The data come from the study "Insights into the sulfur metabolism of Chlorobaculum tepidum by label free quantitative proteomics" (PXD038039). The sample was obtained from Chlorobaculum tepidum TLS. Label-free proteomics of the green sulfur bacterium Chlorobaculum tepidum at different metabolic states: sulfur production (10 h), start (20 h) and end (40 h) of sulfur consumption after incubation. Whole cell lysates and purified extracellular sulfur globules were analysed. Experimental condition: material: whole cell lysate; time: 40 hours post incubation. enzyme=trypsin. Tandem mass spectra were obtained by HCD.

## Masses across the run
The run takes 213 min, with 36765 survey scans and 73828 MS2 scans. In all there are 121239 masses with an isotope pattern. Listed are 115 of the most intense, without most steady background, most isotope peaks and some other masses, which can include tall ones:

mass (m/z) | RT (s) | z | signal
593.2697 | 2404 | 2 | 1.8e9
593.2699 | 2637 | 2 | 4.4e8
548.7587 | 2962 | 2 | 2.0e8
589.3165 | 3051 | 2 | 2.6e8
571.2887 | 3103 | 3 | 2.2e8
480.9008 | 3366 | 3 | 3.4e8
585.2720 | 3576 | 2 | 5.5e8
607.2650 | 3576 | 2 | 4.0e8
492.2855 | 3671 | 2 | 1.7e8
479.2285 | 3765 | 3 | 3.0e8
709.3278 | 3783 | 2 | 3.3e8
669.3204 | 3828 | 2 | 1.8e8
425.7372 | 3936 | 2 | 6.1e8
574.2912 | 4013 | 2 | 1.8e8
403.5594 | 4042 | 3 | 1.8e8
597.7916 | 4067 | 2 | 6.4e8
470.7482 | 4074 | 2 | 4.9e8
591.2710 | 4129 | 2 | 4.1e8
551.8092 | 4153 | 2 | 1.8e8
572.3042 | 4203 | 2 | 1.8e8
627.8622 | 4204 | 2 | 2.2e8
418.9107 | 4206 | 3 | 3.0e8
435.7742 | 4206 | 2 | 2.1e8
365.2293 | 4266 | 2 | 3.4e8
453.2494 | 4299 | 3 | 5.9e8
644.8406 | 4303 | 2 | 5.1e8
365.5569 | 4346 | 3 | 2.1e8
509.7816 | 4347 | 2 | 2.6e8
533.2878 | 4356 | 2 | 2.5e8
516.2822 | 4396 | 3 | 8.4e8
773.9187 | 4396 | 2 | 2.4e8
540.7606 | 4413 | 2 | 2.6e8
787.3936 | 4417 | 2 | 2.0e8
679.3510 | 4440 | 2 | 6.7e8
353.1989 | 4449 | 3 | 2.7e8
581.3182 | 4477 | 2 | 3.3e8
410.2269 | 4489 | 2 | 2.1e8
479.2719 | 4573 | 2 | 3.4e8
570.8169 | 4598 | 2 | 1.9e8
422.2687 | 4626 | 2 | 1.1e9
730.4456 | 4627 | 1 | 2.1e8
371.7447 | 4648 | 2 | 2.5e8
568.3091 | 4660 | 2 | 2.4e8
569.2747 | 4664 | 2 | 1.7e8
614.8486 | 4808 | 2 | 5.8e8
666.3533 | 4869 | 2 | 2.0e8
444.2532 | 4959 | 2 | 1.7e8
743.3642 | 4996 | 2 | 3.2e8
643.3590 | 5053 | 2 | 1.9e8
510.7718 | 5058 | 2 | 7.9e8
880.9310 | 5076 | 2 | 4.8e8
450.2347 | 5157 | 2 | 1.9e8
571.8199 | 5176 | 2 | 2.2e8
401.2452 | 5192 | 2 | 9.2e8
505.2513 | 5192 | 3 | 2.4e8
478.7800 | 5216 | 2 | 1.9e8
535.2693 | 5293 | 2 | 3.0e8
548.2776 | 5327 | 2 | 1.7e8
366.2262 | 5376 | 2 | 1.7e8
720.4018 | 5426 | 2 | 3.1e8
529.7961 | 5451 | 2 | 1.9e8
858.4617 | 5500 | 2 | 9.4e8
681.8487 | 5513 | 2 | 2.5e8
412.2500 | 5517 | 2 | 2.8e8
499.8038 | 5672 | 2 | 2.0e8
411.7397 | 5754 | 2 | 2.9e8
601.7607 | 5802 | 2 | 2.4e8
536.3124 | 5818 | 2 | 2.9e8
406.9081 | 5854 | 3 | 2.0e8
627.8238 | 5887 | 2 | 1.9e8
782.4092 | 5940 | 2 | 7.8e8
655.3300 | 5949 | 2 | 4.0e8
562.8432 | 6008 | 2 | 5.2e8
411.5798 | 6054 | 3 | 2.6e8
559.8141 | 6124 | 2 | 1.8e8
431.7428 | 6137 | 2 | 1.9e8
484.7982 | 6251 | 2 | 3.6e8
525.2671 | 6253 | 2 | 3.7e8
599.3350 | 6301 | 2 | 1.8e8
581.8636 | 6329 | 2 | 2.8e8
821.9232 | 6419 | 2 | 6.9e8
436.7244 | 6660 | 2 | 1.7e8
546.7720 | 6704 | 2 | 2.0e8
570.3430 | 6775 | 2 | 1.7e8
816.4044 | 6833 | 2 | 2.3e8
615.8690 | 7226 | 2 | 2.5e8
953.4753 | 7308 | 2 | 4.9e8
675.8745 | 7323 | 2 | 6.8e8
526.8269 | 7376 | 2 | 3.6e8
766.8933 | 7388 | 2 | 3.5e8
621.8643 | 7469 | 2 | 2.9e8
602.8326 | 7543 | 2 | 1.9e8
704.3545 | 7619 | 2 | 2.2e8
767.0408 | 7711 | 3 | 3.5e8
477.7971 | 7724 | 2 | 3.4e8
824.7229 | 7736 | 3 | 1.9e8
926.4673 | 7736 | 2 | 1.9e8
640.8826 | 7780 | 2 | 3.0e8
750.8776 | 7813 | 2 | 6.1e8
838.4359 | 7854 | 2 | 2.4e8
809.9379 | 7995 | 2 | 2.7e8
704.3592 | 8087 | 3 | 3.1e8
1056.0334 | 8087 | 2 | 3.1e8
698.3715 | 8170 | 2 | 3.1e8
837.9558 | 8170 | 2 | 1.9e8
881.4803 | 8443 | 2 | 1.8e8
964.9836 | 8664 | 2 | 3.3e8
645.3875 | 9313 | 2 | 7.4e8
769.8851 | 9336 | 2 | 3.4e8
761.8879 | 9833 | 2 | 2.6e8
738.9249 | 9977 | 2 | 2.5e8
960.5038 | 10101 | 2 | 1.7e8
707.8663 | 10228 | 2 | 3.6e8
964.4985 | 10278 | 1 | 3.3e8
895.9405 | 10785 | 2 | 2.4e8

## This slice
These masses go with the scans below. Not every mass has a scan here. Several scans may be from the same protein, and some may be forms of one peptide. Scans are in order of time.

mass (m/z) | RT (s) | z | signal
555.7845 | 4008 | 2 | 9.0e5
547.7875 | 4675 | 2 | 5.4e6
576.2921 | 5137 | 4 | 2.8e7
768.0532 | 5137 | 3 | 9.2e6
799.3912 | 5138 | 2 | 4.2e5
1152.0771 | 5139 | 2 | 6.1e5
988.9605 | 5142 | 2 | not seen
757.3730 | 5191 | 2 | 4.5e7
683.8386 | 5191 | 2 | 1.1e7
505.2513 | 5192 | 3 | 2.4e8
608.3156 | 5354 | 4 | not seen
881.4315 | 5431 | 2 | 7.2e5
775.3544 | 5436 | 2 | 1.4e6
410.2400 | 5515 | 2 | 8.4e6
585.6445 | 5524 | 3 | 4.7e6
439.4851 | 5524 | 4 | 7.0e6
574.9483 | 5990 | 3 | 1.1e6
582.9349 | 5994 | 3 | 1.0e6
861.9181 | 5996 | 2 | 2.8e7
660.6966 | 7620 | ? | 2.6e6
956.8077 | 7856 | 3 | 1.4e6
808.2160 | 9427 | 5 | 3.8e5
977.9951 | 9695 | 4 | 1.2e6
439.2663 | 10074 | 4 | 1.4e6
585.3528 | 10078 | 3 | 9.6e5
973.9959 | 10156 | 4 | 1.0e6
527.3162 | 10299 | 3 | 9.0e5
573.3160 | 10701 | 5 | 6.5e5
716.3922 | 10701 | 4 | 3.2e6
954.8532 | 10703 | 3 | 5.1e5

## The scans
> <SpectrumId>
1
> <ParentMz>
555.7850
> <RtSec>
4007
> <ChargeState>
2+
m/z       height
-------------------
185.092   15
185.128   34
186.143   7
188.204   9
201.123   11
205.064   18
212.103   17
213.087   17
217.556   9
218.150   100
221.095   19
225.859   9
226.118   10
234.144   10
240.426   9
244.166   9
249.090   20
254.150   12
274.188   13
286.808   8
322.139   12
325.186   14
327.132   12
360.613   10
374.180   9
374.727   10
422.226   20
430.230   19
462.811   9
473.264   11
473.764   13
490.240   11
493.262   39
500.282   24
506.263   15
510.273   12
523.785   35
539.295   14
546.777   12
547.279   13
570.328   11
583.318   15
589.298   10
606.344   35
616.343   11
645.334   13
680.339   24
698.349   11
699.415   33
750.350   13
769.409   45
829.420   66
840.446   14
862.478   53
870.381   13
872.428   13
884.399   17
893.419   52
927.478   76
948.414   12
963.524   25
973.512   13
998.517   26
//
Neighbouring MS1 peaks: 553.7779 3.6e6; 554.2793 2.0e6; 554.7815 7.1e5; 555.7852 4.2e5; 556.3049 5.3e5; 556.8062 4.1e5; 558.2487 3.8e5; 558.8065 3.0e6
Peak identities: 218.150 = y2 +AK; 430.230 = y4 +PD; 699.415 = y6 +LR; 862.478 = y7 +Y; 963.524 = y8 +T; 249.090 = b2 +M[+15.9949]T; 893.419 = b7; 201.123 = y2-NH3; 473.264 = y8-H2O^2; 185.092 = b2-CH4SO; 829.420 = b7-CH4SO; 221.095 = a2; 523.785 = prec-CH4SO^2; 546.777 = prec-H2O^2; 473.764 = y8-H2O^2 M+1; 547.279 = prec-H2O^2 M+1
First choice: M[+15.9949]TYLRPDAK, 99%

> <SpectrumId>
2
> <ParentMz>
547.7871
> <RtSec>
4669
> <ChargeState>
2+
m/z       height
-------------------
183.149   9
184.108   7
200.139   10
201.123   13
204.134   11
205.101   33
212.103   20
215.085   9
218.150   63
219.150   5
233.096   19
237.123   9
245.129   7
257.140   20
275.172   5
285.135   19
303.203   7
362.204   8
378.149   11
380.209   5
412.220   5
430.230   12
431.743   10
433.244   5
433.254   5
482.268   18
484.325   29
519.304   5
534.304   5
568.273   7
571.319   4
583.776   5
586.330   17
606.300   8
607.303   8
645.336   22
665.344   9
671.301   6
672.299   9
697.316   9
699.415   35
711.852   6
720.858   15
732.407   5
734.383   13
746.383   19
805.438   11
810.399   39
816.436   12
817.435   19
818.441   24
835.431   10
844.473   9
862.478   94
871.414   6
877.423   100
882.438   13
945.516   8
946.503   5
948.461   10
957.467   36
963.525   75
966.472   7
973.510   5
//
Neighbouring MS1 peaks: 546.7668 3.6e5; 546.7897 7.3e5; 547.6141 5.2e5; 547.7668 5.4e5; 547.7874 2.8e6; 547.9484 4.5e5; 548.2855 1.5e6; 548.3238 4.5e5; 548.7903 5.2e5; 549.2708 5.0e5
Compared with scan 1, this peptide measures about 16.00 Da lighter. The peaks in common include that scan's y2, y4, y6, y7 and y8. Shifted by that mass: that scan's b2 to 233.096, b7 to 877.423.
Peak identities: 218.150 = y2 +AK; 430.230 = y4 +PD; 586.330 = y5 +R; 699.415 = y6 +L; 862.478 = y7 +Y; 431.743 = y7^2; 963.525 = y8 +T; 482.268 = y8^2; 233.096 = b2 +MT; 665.344 = b5 +YLR; 877.423 = b7 +PD; 948.461 = b8 +A; 200.139 = y2-H2O; 201.123 = y2-NH3; 412.220 = y4-H2O; 844.473 = y7-H2O; 945.516 = y8-H2O; 946.503 = y8-NH3; 215.085 = b2-H2O; 378.149 = b3-H2O; 205.101 = a2; 433.254 = internal YLR; 534.304 = internal TYLR
First choice: MTYLRPDAK, 99%

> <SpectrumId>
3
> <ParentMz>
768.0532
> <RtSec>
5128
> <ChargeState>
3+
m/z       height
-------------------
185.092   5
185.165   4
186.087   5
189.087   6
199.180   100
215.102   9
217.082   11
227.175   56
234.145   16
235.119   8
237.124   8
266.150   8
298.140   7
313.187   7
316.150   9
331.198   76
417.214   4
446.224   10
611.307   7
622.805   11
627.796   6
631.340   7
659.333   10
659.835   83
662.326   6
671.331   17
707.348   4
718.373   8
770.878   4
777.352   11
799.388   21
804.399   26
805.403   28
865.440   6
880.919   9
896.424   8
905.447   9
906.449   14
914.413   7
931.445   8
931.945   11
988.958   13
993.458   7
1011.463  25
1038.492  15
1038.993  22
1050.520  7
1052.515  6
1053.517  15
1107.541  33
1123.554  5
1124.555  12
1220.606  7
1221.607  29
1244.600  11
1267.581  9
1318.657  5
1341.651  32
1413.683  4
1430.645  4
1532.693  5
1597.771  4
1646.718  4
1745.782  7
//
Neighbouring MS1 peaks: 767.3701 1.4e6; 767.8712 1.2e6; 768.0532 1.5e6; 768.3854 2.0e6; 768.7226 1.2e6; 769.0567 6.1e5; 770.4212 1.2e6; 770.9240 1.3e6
Peak identities: 234.145 = y2 +SK; 331.198 = y3 +P; 446.224 = y4 +D; 631.340 = y6 +GK; 718.373 = y7 +S; 865.440 = y8 +F; 1050.520 = y11 +GGA; 1107.541 = y12 +G; 1244.600 = y13 +H; 622.805 = y13^2; 1341.651 = y14 +P; 671.331 = y14^2; 770.878 = y17^2 +GAA; 1597.771 = y18 +G; 799.388 = y18^2; 880.919 = y19^2 +Y; 931.445 = y20^2 +T; 988.958 = y21^2 +D; 1038.492 = y22^2 +V; 227.175 = b2 +II; 313.187 = y3-H2O; 215.102 = y4-NH3^2; 662.326 = y14-H2O^2; 199.180 = a2; 185.092 = internal PS; 186.087 = internal GGA; 235.119 = internal PH; 298.140 = internal VDT-H2O; 316.150 = internal VDT; 931.945 = y20^2 M+1; 1038.993 = y22^2 M+1
First choice: IIVDTYGGAAPHGGGAFSGKDPSK, 99%
Apparently also in the isolation window: SEPPAFTPASNPYR/2 at m/z 767.37, with 217.082 = b2; 707.348 = y6; 804.399 = y7; 905.447 = y8; 1052.515 = y9; 1123.554 = y10; 1220.606 = y11

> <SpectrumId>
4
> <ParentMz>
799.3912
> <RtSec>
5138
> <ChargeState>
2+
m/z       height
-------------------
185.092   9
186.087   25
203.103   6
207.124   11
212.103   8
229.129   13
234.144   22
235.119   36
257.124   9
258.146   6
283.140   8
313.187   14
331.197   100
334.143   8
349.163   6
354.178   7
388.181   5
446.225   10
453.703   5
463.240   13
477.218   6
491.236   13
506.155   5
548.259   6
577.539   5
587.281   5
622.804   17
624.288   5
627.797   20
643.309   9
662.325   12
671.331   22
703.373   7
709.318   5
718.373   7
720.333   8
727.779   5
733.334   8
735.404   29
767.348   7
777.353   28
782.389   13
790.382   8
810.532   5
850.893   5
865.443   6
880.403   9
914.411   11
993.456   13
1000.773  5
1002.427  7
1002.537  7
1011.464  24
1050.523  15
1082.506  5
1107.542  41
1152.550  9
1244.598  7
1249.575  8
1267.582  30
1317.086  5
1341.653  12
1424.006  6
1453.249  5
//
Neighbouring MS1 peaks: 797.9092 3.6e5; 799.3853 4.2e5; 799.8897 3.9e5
Against scan 3, this peptide measures about 704.37 Da lighter. The peaks in common include scan 3's y7, y8, y11, y12, y13, y13^2, y14 and y14^2.
Peak identities: 234.144 = y2 +SK; 331.197 = y3 +P; 446.225 = y4 +D; 718.373 = y7 +SGK; 865.443 = y8 +F; 1050.523 = y11 +GGA; 1107.542 = y12 +G; 1244.598 = y13 +H; 622.804 = y13^2; 1341.653 = y14 +P; 671.331 = y14^2; 186.087 = b3 +GGA; 257.124 = b4 +A; 354.178 = b5 +P; 491.236 = b6 +H; 548.259 = b7 +G; 733.334 = b10 +GGA; 880.403 = b11 +F; 1152.550 = b14 +SGK; 1267.582 = b15 +D; 313.187 = y3-H2O; 662.325 = y14-H2O^2; 1249.575 = b15-H2O; 229.129 = a4; 463.240 = a6; 790.382 = prec-H2O^2; 185.092 = internal PS; 207.124 = internal PH-CO; 235.119 = internal PH; 349.163 = internal PHGG; 388.181 = internal SGKD; 477.218 = internal PHGGGA
First choice: GGAAPHGGGAFSGKDPSK, 99%

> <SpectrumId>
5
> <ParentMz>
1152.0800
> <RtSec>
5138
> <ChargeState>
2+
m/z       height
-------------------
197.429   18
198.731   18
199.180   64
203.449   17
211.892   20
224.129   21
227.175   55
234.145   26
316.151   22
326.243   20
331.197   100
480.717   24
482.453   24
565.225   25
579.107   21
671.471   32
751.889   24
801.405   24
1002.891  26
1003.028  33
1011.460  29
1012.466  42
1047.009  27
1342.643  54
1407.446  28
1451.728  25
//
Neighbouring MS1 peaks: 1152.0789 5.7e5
Peak identities: 234.145 = y2 +SK; 331.197 = y3 +P; 227.175 = b2 +II; 326.243 = b3 +V; 801.405 = b8-H2O; 199.180 = a2; 316.151 = internal VDT
First choice: IIVDTYGGAAPHGGGAFSGKDPSK via the M+1 peak, 60%; or something else, 40%

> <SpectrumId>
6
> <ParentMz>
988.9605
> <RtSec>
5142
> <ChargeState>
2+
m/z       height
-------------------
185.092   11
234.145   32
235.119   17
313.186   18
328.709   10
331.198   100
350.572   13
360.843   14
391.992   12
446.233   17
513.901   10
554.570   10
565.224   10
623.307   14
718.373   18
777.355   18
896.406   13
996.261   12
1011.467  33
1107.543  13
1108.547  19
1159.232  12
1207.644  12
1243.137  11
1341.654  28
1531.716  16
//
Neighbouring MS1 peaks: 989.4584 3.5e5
Against scan 3, this peptide measures about 325.23 Da lighter. The peaks in common include scan 3's y2, y3, y7, y12 and y14.
Peak identities: 234.145 = y2 +SK; 331.198 = y3 +P; 718.373 = y7; 1107.543 = y12; 1341.654 = y14 +PH; 565.224 = b6; 313.186 = y3-H2O; 185.092 = internal PS; 235.119 = internal PH
First choice: DTYGGAAPHGGGAFSGKDPSK, 90%

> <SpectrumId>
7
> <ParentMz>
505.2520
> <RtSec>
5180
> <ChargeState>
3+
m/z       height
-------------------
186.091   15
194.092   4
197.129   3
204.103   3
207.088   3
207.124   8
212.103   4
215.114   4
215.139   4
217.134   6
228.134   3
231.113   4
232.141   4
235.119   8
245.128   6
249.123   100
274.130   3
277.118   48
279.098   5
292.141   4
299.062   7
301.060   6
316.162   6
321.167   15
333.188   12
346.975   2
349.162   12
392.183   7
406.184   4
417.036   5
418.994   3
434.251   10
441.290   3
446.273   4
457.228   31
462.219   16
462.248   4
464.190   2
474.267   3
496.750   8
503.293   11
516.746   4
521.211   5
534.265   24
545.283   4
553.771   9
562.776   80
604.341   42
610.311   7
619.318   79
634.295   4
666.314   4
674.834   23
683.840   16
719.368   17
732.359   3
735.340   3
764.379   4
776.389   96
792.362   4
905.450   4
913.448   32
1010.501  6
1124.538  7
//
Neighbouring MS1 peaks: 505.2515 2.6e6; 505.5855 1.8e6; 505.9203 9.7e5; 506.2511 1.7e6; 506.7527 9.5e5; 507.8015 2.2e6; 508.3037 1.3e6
Peak identities: 232.141 = y2 +GR; 333.188 = y3 +T; 446.273 = y4 +L; 503.293 = y5 +G; 604.341 = y6 +T; 719.368 = y7 +D; 776.389 = y8 +G; 913.448 = y9 +H; 457.228 = y9^2; 1010.501 = y10 +P; 534.265 = y11^2 +G; 1124.538 = y12 +G; 562.776 = y12^2; 619.318 = y13^2 +I; 683.840 = y14^2 +E; 277.118 = b2 +FE; 215.114 = y2-NH3; 316.162 = y3-NH3; 496.750 = y10-H2O^2; 553.771 = y12-H2O^2; 610.311 = y13-H2O^2; 674.834 = y14-H2O^2; 249.123 = a2; 197.129 = internal LT-H2O; 207.124 = internal PH-CO; 212.103 = internal GGP; 215.139 = internal LT; 228.134 = internal IGG; 235.119 = internal PH; 292.141 = internal GPH; 349.162 = internal GGPH
First choice: FEIGGPHGDTGLTGR, 99%

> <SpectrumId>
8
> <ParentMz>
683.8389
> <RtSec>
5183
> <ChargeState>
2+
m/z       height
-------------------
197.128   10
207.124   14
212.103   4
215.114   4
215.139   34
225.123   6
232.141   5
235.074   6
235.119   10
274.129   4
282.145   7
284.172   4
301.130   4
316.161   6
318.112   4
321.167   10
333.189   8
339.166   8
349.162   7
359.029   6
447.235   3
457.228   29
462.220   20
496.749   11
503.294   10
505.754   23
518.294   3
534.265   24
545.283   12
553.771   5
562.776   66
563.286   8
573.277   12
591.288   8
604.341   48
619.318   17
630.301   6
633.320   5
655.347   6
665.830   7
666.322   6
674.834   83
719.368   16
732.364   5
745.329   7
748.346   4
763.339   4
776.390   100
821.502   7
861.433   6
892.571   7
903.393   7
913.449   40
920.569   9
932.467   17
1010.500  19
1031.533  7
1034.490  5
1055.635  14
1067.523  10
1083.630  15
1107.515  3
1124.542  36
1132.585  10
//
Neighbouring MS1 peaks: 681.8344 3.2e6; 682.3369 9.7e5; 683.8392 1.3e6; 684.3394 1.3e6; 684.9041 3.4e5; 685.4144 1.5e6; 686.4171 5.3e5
Against scan 7, this peptide measures about 147.07 Da lighter. The two peak together, so the shorter may have broken off the longer in the ion source. The peaks in common include scan 7's y8, y9, y9^2, y10, y11^2, y12, y12^2 and y13^2.
Peak identities: 232.141 = y2 +GR; 333.189 = y3 +T; 503.294 = y5 +GL; 604.341 = y6 +T; 719.368 = y7 +D; 776.390 = y8 +G; 913.449 = y9 +H; 457.228 = y9^2; 1010.500 = y10 +P; 505.754 = y10^2; 1067.523 = y11 +G; 534.265 = y11^2; 1124.542 = y12 +G; 562.776 = y12^2; 619.318 = y13^2 +I; 591.288 = b6; 763.339 = b8 +GD; 1034.490 = b11 +TGL; 215.114 = y2-NH3; 316.161 = y3-NH3; 496.749 = y10-H2O^2; 1107.515 = y12-NH3; 553.771 = y12-H2O^2; 225.123 = b2-H2O; 282.145 = b3-H2O; 339.166 = b4-H2O; 573.277 = b6-H2O; 630.301 = b7-H2O; 745.329 = b8-H2O; 903.393 = b10-H2O; 215.139 = a2; 674.834 = prec-H2O^2; 207.124 = internal PH-CO; 212.103 = internal GGP; 235.119 = internal PH; 349.162 = internal GGPH
First choice: EIGGPHGDTGLTGR, 99%

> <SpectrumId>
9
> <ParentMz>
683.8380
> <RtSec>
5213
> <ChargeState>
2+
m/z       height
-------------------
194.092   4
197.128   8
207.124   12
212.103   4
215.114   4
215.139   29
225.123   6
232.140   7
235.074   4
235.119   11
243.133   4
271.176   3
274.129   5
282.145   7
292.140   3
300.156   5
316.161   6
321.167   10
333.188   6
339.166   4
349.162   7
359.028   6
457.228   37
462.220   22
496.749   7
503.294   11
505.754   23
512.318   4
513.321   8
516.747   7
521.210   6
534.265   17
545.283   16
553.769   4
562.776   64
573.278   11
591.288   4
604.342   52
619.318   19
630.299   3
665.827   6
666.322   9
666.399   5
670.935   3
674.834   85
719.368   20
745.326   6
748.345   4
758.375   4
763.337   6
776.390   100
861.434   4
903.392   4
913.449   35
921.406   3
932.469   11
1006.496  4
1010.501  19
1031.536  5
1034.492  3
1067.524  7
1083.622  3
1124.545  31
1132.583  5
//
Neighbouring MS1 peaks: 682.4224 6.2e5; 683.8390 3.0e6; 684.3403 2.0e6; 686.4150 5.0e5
The same precursor as scan 8. Recurring here: scan 8's y9^2, y10, y10^2, y11, y11^2, y12, y12^2 and y13^2.
Peak identities: 232.140 = y2 +GR; 333.188 = y3 +T; 503.294 = y5 +GL; 604.342 = y6 +T; 719.368 = y7 +D; 776.390 = y8 +G; 913.449 = y9 +H; 457.228 = y9^2; 1010.501 = y10 +P; 505.754 = y10^2; 1067.524 = y11 +G; 534.265 = y11^2; 1124.545 = y12 +G; 562.776 = y12^2; 619.318 = y13^2 +I; 243.133 = b2 +EI; 300.156 = b3 +G; 591.288 = b6 +GPH; 763.337 = b8 +GD; 921.406 = b10 +TG; 1034.492 = b11 +L; 215.114 = y2-NH3; 316.161 = y3-NH3; 758.375 = y8-H2O; 496.749 = y10-H2O^2; 553.769 = y12-H2O^2; 225.123 = b2-H2O; 282.145 = b3-H2O; 339.166 = b4-H2O; 573.278 = b6-H2O; 630.299 = b7-H2O; 745.326 = b8-H2O; 903.392 = b10-H2O; 215.139 = a2; 1006.496 = a11; 674.834 = prec-H2O^2; 207.124 = internal PH-CO; 212.103 = internal GGP; 235.119 = internal PH; 292.140 = internal GPH; 349.162 = internal GGPH
First choice: EIGGPHGDTGLTGR, 99%

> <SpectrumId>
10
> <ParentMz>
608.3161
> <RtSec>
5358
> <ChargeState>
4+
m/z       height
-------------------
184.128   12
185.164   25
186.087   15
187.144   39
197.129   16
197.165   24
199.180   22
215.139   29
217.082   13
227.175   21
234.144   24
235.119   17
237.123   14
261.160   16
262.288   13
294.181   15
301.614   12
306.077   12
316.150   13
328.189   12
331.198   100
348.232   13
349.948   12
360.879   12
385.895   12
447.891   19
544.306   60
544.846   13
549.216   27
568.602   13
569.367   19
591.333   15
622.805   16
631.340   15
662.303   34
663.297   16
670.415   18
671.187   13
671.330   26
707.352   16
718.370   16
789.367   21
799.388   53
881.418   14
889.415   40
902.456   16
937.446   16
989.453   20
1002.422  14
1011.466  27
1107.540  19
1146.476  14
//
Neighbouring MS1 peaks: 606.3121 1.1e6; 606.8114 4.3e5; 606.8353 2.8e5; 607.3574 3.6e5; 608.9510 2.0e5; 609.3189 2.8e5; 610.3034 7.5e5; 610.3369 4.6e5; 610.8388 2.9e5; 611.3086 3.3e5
Compared with scan 3, the neutral mass is about 128.10 Da heavier. Recurring here: scan 3's y2, y3, y6, y7, y12, y13^2, y14^2 and y18^2.
Peak identities: 234.144 = y2 +SK; 331.198 = y3 +P; 631.340 = y6 +GKD; 718.370 = y7 +S; 1107.540 = y12; 622.805 = y13^2 +H; 671.330 = y14^2 +P; 447.891 = y14^3; 799.388 = y18^2; 569.367 = b5; 670.415 = b6 +T; 186.087 = internal GGA; 316.150 = internal VDT; 328.189 = internal IVD
First choice: KIIVDTYGGAAPHGGGAFSGKDPSK, 90%

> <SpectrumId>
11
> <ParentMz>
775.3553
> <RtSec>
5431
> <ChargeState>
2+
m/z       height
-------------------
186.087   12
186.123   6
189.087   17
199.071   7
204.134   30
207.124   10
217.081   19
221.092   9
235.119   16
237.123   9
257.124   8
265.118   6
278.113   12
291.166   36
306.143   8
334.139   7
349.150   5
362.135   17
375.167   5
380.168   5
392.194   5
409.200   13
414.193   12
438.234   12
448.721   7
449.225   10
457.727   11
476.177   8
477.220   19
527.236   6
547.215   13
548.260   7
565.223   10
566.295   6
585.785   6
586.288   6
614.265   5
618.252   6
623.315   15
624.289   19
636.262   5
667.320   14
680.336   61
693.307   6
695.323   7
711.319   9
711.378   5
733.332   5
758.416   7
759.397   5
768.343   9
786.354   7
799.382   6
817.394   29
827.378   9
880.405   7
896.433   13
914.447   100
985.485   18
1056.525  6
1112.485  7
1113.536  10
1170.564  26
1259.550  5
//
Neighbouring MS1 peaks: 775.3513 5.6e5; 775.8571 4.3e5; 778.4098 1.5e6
Relative to scan 6, this peptide measures about 427.21 Da lighter. Recurring here: scan 6's b6. Shifted by that mass: scan 6's y7 to 291.166 (y3 here), y12 to 680.336 (y8 here), y14 to 914.447 (y10 here).
Peak identities: 204.134 = y2 +GK; 291.166 = y3 +S; 438.234 = y4 +F; 566.295 = y6 +GA; 623.315 = y7 +G; 680.336 = y8 +G; 817.394 = y9 +H; 409.200 = y9^2; 914.447 = y10 +P; 457.727 = y10^2; 985.485 = y11 +A; 1056.525 = y12 +A; 1113.536 = y13 +G; 1170.564 = y14 +G; 585.785 = y14^2; 667.320 = y15^2 +Y; 217.081 = b2 +DT; 565.223 = b6; 636.262 = b7 +A; 1112.485 = b13; 1259.550 = b14 +F; 186.123 = y2-H2O; 799.382 = y9-H2O; 896.433 = y10-H2O; 448.721 = y10-H2O^2; 199.071 = b2-H2O; 362.135 = b3-H2O; 476.177 = b5-H2O; 547.215 = b6-H2O; 618.252 = b7-H2O; 189.087 = a2; 186.087 = internal GGA; 207.124 = internal PH-CO; 221.092 = internal YG; 235.119 = internal PH; 237.123 = internal TY-CO; 257.124 = internal GGAA; 265.118 = internal TY; 278.113 = internal YGG; 306.143 = internal AFS; 349.150 = internal YGGA; 477.220 = internal PHGGGA; 586.288 = y14^2 M+1
First choice: DTYGGAAPHGGGAFSGK, 99%

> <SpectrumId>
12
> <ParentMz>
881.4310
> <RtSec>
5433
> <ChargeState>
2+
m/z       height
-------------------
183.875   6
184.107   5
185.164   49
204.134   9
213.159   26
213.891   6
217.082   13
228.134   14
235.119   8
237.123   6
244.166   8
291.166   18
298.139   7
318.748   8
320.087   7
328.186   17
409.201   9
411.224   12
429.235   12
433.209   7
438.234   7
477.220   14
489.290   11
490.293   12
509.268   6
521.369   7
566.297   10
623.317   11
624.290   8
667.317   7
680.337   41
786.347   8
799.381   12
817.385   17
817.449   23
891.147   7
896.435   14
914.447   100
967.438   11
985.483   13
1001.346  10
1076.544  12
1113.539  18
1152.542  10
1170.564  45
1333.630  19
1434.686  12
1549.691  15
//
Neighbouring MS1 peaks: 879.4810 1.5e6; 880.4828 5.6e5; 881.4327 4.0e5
Relative to scan 11, the neutral mass is about 212.15 Da heavier. The peaks in common include that scan's y8, y9, y9^2, y10, y11, y13, y14 and y15^2. Moved by the same mass: scan 11's b2 to 429.235 (b4 here).
Peak identities: 204.134 = y2 +GK; 291.166 = y3 +S; 438.234 = y4 +F; 509.268 = y5 +A; 566.297 = y6 +G; 623.317 = y7 +G; 680.337 = y8 +G; 817.385 = y9 +H; 409.201 = y9^2; 914.447 = y10 +P; 985.483 = y11 +A; 1113.539 = y13 +GA; 1170.564 = y14 +G; 1333.630 = y15 +Y; 667.317 = y15^2; 1434.686 = y16 +T; 1549.691 = y17 +D; 213.159 = b2 +IV; 328.186 = b3 +D; 429.235 = b4 +T; 799.381 = y9-H2O; 896.435 = y10-H2O; 1152.542 = y14-H2O; 411.224 = b4-H2O; 185.164 = a2; 217.082 = internal DT; 235.119 = internal PH; 477.220 = internal PHGGGA
First choice: IVDTYGGAAPHGGGAFSGK, 99%

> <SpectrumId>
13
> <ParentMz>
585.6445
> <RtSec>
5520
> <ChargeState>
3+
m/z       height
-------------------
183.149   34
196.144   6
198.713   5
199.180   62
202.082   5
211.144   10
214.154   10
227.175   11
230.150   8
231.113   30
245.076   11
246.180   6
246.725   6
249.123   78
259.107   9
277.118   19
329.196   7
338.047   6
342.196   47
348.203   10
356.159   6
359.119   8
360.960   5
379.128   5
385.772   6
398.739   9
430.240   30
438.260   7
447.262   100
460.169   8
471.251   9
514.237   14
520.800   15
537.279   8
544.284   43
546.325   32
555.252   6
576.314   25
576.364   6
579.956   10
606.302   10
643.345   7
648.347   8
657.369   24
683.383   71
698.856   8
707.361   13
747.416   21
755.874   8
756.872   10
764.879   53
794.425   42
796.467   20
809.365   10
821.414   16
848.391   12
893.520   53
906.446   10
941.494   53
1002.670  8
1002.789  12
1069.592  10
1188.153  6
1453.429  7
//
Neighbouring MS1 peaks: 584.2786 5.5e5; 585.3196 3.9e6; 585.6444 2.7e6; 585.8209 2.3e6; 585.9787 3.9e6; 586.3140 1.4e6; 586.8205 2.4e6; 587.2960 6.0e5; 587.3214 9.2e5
Peak identities: 430.240 = y4; 544.284 = y5 +N; 657.369 = y6 +I; 794.425 = y7 +H; 941.494 = y8 +F; 1069.592 = y9 +K; 707.361 = y12^2 +ENT; 764.879 = y13^2 +D; 821.414 = y14^2 +I; 227.175 = b2 +LI; 342.196 = b3 +D; 471.251 = b4 +E; 698.856 = y12-NH3^2; 755.874 = y13-H2O^2; 199.180 = a2; 359.119 = internal DEN; 460.169 = internal DENT
First choice: LIDENTKFHINPTGR, 99%

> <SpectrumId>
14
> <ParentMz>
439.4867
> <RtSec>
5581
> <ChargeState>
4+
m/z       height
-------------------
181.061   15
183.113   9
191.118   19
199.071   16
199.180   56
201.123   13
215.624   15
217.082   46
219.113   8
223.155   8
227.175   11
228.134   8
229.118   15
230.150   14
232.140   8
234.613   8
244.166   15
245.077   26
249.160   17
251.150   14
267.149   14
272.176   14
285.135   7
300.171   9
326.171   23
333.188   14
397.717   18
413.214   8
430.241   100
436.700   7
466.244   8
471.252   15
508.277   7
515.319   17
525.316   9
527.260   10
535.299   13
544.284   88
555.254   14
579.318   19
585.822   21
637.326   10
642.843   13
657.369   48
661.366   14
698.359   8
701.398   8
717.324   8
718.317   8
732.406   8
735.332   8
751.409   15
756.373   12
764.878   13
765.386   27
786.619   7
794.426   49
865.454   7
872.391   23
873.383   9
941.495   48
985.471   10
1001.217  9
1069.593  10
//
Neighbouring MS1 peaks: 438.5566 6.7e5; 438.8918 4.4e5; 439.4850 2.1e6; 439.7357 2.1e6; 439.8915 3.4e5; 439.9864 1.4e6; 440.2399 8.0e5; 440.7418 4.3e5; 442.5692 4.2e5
The same neutral mass as scan 13, in a different charge state. Recurring here: that scan's b2, y4, y5, y6, y7, y8, y9 and y13^2.
Peak identities: 232.140 = y2 +GR; 333.188 = y3 +T; 430.241 = y4 +P; 215.624 = y4^2; 544.284 = y5 +N; 657.369 = y6 +I; 794.426 = y7 +H; 397.717 = y7^2; 941.495 = y8 +F; 1069.593 = y9 +K; 535.299 = y9^2; 585.822 = y10^2 +T; 642.843 = y11^2 +N; 764.878 = y13^2 +DE; 227.175 = b2 +LI; 413.214 = y4-NH3; 527.260 = y5-NH3; 698.359 = y12-H2O^2; 199.180 = a2; 201.123 = internal ID-CO; 217.082 = internal DE-CO; 223.155 = internal HI-CO; 228.134 = internal IN; 229.118 = internal ID; 230.150 = internal TK; 245.077 = internal DE; 251.150 = internal HI; 285.135 = internal FH
First choice: LIDENTKFHINPTGR, 99%

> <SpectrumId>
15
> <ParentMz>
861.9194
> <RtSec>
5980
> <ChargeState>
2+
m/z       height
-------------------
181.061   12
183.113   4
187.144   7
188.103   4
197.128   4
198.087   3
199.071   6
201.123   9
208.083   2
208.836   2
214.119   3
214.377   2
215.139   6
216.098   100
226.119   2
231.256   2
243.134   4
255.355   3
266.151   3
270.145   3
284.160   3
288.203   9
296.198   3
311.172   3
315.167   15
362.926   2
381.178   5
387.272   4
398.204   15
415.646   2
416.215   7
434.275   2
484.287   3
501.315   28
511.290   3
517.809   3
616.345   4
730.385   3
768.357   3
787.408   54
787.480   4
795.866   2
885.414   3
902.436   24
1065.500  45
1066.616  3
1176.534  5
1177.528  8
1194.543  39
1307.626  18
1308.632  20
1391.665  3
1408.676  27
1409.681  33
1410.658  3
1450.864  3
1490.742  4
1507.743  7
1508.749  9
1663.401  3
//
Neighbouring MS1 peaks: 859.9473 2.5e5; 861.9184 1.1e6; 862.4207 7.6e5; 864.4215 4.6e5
Peak identities: 288.203 = y2 +LR; 387.272 = y3 +V; 501.315 = y4 +N; 616.345 = y5 +D; 730.385 = y6 +N; 787.408 = y7 +G; 902.436 = y8 +D; 1065.500 = y9 +Y; 1194.543 = y10 +E; 1307.626 = y11 +L; 1408.676 = y12 +T; 1507.743 = y13 +V; 216.098 = b2 +SQ; 315.167 = b3 +V; 416.215 = b4 +T; 484.287 = y4-NH3; 885.414 = y8-NH3; 1176.534 = y10-H2O; 198.087 = b2-H2O; 199.071 = b2-NH3; 398.204 = b4-H2O; 511.290 = b5-H2O; 188.103 = a2; 183.113 = internal VT-H2O; 187.144 = internal TL-CO; 197.128 = internal TL-H2O; 201.123 = internal VT; 214.119 = internal NV; 215.139 = internal TL; 243.134 = internal LE; 1308.632 = y11 M+1; 1409.681 = y12 M+1; 1508.749 = y13 M+1
First choice: SQVTLEYDGNDNVLR, 99%

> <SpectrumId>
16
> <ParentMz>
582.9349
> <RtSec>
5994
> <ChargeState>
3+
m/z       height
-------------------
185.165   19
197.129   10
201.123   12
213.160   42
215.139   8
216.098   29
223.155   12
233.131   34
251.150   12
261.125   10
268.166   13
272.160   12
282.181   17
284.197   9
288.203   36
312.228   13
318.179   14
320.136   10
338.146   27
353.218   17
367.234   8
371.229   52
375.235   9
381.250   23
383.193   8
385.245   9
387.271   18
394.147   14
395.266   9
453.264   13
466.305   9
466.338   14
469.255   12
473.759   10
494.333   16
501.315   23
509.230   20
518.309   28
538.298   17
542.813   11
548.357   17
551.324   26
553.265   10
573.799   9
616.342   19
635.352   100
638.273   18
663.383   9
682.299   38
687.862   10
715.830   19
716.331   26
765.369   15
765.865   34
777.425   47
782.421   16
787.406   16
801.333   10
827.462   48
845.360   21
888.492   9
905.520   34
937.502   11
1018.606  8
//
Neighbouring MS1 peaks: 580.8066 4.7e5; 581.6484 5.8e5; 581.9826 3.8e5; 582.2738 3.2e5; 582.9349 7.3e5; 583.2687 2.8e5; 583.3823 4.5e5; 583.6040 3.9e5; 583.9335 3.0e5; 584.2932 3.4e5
Compared with scan 15, this peptide measures about 23.96 Da heavier. The peaks in common include that scan's b2, y2, y3, y4, y5 and y7.
Peak identities: 288.203 = y2 +LR; 387.271 = y3 +V; 501.315 = y4 +N; 616.342 = y5 +D; 787.406 = y7 +GN; 216.098 = b2 +SQ; 682.299 = b6; 845.360 = b7 +Y
First choice: SQVTLEYDGNDNVLR with an aluminium ion in place of three protons (+23.958 Da) (unlocalised), 90%

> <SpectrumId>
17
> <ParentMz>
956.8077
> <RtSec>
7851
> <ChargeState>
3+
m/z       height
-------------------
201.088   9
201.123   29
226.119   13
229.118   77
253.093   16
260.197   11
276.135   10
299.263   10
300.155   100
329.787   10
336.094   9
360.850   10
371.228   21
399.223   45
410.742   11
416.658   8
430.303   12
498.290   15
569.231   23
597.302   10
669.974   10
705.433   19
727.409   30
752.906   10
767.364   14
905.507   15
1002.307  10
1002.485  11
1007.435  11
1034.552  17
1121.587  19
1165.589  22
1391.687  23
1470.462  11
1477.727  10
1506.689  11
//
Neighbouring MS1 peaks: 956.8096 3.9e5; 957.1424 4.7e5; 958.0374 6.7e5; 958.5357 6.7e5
Peak identities: 260.197 = y2 +IK; 430.303 = y4 +AV; 705.433 = y6 +FQ; 905.507 = y8 +AE; 1034.552 = y9 +E; 1121.587 = y10 +S; 1477.727 = y14; 229.118 = b2 +VE; 300.155 = b3 +A; 399.223 = b4 +V; 498.290 = b5 +V; 1165.589 = b11; 1391.687 = b13 +PE; 201.123 = a2; 371.228 = a4; 201.088 = internal EA; 226.119 = internal PAG; 253.093 = internal HD; 276.135 = internal FQ
First choice: VEAVVVSTQHDPEPAGMSEAEFQAVIK, 90%

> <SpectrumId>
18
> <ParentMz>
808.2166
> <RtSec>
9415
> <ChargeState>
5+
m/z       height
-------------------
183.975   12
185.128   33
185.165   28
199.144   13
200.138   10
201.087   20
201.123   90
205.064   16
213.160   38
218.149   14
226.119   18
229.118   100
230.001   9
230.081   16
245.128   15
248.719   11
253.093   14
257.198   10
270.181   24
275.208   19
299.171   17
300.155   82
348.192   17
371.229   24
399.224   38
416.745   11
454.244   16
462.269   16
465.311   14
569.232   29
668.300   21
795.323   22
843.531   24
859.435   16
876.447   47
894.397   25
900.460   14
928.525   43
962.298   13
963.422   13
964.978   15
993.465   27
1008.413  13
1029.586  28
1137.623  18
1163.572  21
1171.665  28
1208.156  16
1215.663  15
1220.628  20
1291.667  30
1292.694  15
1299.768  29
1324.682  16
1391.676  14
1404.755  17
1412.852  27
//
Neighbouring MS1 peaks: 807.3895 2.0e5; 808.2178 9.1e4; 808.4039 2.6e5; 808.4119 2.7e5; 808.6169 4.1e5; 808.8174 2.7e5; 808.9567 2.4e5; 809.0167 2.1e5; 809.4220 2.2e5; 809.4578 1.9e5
Against scan 17, this peptide measures about 1168.65 Da heavier. Shared peaks include scan 17's b2, b3, b4 and b13.
Peak identities: 275.208 = y2 +KK; 843.531 = y7; 1171.665 = y10 +NDV; 1299.768 = y11 +K; 1412.852 = y12 +I; 1029.586 = y18^2; 1137.623 = y20^2 +SE; 229.118 = b2 +VE; 300.155 = b3 +A; 399.224 = b4 +V; 1391.676 = b13; 257.198 = y2-H2O; 201.123 = a2; 371.229 = a4; 226.119 = internal PAG; 270.181 = internal AVV; 299.171 = internal QAV
First choice: VEAVVVSTQHDPEPAGM[+15.9949]SEAEFQAVIKNDVIENVIKK, 90%
Apparently also in the isolation window: LVIAYEPVWAIGTGK/2 at m/z 808.96, with 213.160 = b2; 928.525 = y9; 1220.628 = y11; 1291.667 = y12; 1404.755 = y13

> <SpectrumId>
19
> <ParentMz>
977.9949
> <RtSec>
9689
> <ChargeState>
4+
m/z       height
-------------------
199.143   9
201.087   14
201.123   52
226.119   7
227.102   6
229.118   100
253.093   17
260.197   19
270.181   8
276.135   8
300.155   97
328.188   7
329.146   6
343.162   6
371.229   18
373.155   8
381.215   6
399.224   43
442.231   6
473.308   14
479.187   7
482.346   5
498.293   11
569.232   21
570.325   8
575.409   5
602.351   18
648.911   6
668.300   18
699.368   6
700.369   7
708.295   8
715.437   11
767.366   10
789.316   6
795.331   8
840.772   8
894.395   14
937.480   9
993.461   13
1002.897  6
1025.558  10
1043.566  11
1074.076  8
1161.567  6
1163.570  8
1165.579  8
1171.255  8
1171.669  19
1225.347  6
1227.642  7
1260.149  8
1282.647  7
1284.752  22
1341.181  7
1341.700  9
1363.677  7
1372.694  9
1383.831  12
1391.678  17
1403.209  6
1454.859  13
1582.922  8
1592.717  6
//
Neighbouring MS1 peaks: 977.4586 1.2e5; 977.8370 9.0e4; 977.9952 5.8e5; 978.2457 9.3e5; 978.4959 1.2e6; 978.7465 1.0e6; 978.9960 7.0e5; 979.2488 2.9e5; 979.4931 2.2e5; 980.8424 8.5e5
Compared with scan 18, the neutral mass is about 128.10 Da lighter. Recurring here: that scan's b2, b3, b4 and b13. Moved by the same mass: scan 18's y7 to 715.437 (y6 here), y10 to 1043.566 (y9 here), y11 to 1171.669 (y10 here), y12 to 1284.752 (y11 here).
Peak identities: 260.197 = y2 +IK; 473.308 = y4 +NV; 602.351 = y5 +E; 715.437 = y6 +I; 1043.566 = y9 +NDV; 1171.669 = y10 +K; 1284.752 = y11 +I; 1383.831 = y12 +V; 1454.859 = y13 +A; 1582.922 = y14 +Q; 1372.694 = y25^2; 229.118 = b2 +VE; 300.155 = b3 +A; 399.224 = b4 +V; 498.293 = b5 +V; 1165.579 = b11; 1391.678 = b13 +PE; 1025.558 = y9-H2O; 1363.677 = y25-H2O^2; 381.215 = b4-H2O; 201.123 = a2; 371.229 = a4; 199.143 = internal VV; 201.087 = internal EA; 226.119 = internal PAG; 227.102 = internal PE; 253.093 = internal HD; 270.181 = internal AVV; 276.135 = internal FQ; 328.188 = internal DVI; 329.146 = internal NDV; 343.162 = internal ENV; 373.155 = internal PAGM[+15.9949]; 442.231 = internal NDVI; 479.187 = internal HDPE
First choice: VEAVVVSTQHDPEPAGM[+15.9949]SEAEFQAVIKNDVIENVIK, 90%

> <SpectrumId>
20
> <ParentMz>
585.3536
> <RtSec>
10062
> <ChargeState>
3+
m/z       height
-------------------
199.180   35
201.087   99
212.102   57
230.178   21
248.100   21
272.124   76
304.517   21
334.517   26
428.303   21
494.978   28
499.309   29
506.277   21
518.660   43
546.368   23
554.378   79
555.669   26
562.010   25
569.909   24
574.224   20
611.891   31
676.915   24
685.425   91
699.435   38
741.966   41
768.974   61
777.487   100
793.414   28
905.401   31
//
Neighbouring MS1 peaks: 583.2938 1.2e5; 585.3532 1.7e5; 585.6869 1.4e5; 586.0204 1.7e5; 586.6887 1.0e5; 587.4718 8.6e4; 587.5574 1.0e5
Peak identities: 554.378 = y9^2; 611.891 = y10^2 +D; 685.425 = y11^2 +F; 741.966 = y12^2 +I; 494.978 = y12^3; 777.487 = y13^2 +A; 518.660 = y13^3; 201.087 = b2 +AE; 272.124 = b3 +A; 676.915 = y11-NH3^2; 768.974 = y13-NH3^2
First choice: AEAIFDLRPLAIIRR, 90%

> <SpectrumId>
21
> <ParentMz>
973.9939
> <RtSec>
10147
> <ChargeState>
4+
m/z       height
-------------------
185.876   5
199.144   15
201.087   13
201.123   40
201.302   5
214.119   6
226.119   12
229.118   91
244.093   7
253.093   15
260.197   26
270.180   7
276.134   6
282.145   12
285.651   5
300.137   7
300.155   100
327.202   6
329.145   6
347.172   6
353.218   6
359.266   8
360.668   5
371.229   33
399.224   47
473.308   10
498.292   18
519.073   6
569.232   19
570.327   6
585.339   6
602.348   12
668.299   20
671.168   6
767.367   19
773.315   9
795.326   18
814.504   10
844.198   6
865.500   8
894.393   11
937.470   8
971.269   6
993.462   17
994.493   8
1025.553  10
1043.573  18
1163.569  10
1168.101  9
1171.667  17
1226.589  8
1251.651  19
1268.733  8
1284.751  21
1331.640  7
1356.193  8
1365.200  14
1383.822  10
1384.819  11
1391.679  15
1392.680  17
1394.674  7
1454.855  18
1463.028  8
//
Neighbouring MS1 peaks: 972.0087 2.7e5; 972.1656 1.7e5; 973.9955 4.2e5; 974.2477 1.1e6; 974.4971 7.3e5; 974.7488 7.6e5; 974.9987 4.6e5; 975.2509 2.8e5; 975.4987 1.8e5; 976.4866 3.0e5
Relative to scan 19, the neutral mass is about 16.00 Da lighter. Shared peaks include scan 19's y2, y4, y5, y9, y10, y11, y12 and y13.
Peak identities: 260.197 = y2 +IK; 359.266 = y3 +V; 473.308 = y4 +N; 602.348 = y5 +E; 814.504 = y7 +VI; 1043.573 = y9 +ND; 1171.667 = y10 +K; 1284.751 = y11 +I; 1383.822 = y12 +V; 1454.855 = y13 +A; 865.500 = y15^2 +FQ; 1251.651 = y23^2; 229.118 = b2 +VE; 300.155 = b3 +A; 399.224 = b4 +V; 498.292 = b5 +V; 1391.679 = b13; 1025.553 = y9-H2O; 1356.193 = y25-NH3^2; 282.145 = b3-H2O; 201.123 = a2; 371.229 = a4; 199.144 = internal VV; 201.087 = internal EA; 214.119 = internal NV; 226.119 = internal PAG; 244.093 = internal EN; 253.093 = internal HD; 270.180 = internal AVV; 276.134 = internal FQ; 327.202 = internal NVI; 329.145 = internal NDV; 347.172 = internal FQA; 1384.819 = y12 M+1; 1392.680 = b13 M+1
First choice: VEAVVVSTQHDPEPAGMSEAEFQAVIKNDVIENVIK, 90%

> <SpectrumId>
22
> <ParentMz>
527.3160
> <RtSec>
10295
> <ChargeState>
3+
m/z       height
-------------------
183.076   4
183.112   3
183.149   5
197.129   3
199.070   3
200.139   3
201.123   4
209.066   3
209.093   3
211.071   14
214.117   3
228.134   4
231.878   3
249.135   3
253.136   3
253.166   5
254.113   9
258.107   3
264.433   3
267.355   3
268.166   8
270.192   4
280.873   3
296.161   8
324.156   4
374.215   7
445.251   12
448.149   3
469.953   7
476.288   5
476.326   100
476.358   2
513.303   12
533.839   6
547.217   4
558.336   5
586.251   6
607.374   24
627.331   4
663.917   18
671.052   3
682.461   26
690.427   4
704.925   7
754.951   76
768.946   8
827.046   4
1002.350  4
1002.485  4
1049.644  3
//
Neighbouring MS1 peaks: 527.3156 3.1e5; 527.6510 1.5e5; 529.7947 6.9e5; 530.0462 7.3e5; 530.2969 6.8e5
Peak identities: 682.461 = y6; 476.326 = y8^2 +LR; 533.839 = y9^2 +D; 607.374 = y10^2 +F; 663.917 = y11^2 +I; 754.951 = y13^2 +E[-18.0106]A; 183.076 = b2 +AE[-18.0106]; 254.113 = b3 +A; 270.192 = y2-H2O; 1049.644 = y9-NH3; 690.427 = y12-H2O^2; 296.161 = internal E[-18.0106]AI
First choice: AE[-18.0106]AIFDLRPLAIIR, 85%; or something else, 15%

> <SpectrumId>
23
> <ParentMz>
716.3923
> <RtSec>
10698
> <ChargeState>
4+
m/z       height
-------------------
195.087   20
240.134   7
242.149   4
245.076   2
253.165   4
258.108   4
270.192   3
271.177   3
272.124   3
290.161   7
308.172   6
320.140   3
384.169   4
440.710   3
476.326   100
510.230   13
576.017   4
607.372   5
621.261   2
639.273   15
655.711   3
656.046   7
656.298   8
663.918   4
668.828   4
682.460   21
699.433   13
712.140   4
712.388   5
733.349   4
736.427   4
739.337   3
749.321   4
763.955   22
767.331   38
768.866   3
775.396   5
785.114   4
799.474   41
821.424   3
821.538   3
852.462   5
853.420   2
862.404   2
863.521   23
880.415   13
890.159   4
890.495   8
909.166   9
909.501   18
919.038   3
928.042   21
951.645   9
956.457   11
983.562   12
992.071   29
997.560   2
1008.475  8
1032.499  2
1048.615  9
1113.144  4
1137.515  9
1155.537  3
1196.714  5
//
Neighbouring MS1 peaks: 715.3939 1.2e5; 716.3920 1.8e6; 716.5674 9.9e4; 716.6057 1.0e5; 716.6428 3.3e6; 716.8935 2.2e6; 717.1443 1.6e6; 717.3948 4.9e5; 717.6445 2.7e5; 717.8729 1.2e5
Relative to scan 22, this peptide measures about 1282.61 Da heavier. Recurring here: that scan's y6, y8^2, y10^2 and y11^2.
Peak identities: 682.460 = y6; 951.645 = y8 +LR; 476.326 = y8^2; 607.372 = y10^2 +FD; 663.918 = y11^2 +I; 699.433 = y12^2 +A; 763.955 = y13^2 +E; 799.474 = y14^2 +A; 863.521 = y15^2 +K; 576.017 = y15^3; 928.042 = y16^2 +E; 992.071 = y17^2 +Q; 1048.615 = y18^2 +I; 785.114 = y20^3 +EQ; 852.462 = y22^3 +SD; 890.159 = y23^3 +L; 909.166 = y24^3 +G; 195.087 = b2 +HG; 308.172 = b3 +L; 510.230 = b5 +SD; 639.273 = b6 +E; 320.140 = b6^2; 767.331 = b7 +Q; 384.169 = b7^2; 880.415 = b8 +I; 440.710 = b8^2; 1008.475 = b9 +Q; 1137.515 = b10 +E; 668.828 = b12^2 +KA; 733.349 = b13^2 +E; 768.866 = b14^2 +A; 956.457 = b17^2 +IFD; 821.424 = b22^3; 270.192 = y2-H2O; 271.177 = y2-NH3; 821.538 = y7-NH3; 1196.714 = y10-NH3; 919.038 = y16-H2O^2; 983.562 = y17-NH3^2; 290.161 = b3-H2O; 621.261 = b6-H2O; 749.321 = b7-H2O; 862.404 = b8-H2O; 739.337 = a7; 712.140 = prec-NH3^4; 242.149 = internal QI; 245.076 = internal DE; 258.108 = internal EQ; 272.124 = internal AEA; 712.388 = prec-NH3^4 M+1; 890.495 = y23^3 M+1; 909.501 = y24^3 M+1
First choice: HGLSDEQIQEKAEAIFDLRPLAIIR, 99%

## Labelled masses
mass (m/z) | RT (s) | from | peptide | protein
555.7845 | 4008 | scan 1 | M[+15.9949]TYLRPDAK | metK
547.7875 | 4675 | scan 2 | MTYLRPDAK | metK
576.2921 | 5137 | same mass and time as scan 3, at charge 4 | IIVDTYGGAAPHGGGAFSGKDPSK | metK
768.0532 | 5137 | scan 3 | IIVDTYGGAAPHGGGAFSGKDPSK | metK
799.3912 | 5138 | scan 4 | GGAAPHGGGAFSGKDPSK | metK
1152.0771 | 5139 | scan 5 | IIVDTYGGAAPHGGGAFSGKDPSK via the M+1 peak (uncertain) | metK, if the peptide is right
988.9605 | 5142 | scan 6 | DTYGGAAPHGGGAFSGKDPSK | metK
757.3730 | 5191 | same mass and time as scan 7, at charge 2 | FEIGGPHGDTGLTGR | metK
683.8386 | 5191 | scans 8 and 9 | EIGGPHGDTGLTGR | metK
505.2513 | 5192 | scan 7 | FEIGGPHGDTGLTGR | metK
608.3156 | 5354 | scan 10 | KIIVDTYGGAAPHGGGAFSGKDPSK | metK
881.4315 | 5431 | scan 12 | IVDTYGGAAPHGGGAFSGK | metK
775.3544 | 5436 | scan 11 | DTYGGAAPHGGGAFSGK | metK
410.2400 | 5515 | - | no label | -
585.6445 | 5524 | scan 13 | LIDENTKFHINPTGR | metK
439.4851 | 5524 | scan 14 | LIDENTKFHINPTGR | metK
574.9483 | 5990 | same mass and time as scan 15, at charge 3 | SQVTLEYDGNDNVLR | metK
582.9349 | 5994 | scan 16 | SQVTLEYDGNDNVLR with an aluminium ion in place of three protons (+23.958 Da) (unlocalised) | metK
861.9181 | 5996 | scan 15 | SQVTLEYDGNDNVLR | metK
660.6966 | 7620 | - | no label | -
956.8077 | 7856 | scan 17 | VEAVVVSTQHDPEPAGMSEAEFQAVIK | metK
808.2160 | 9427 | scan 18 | VEAVVVSTQHDPEPAGM[+15.9949]SEAEFQAVIKNDVIENVIKK | metK
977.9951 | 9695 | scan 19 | VEAVVVSTQHDPEPAGM[+15.9949]SEAEFQAVIKNDVIENVIK | metK
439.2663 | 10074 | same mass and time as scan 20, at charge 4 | AEAIFDLRPLAIIRR | metK
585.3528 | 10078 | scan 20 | AEAIFDLRPLAIIRR | metK
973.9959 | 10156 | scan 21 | VEAVVVSTQHDPEPAGMSEAEFQAVIKNDVIENVIK | metK
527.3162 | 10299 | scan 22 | AE[-18.0106]AIFDLRPLAIIR | metK
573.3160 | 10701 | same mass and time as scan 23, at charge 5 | HGLSDEQIQEKAEAIFDLRPLAIIR | metK
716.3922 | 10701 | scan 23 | HGLSDEQIQEKAEAIFDLRPLAIIR | metK
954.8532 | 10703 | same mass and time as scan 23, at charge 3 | HGLSDEQIQEKAEAIFDLRPLAIIR | metK

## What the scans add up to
- Scans 1, 2, 3, 4, 6, 7, 8, 9, 10, 11, 12, 13, 14, 15, 16, 17, 18, 19, 20, 21, 22 and 23: 17 peptides of S-adenosylmethionine synthase (metK, Q8KEG7). These scans cover residues 166-226, 232-286 and 337-362 of its 404 residues. Scan 5 may belong here too.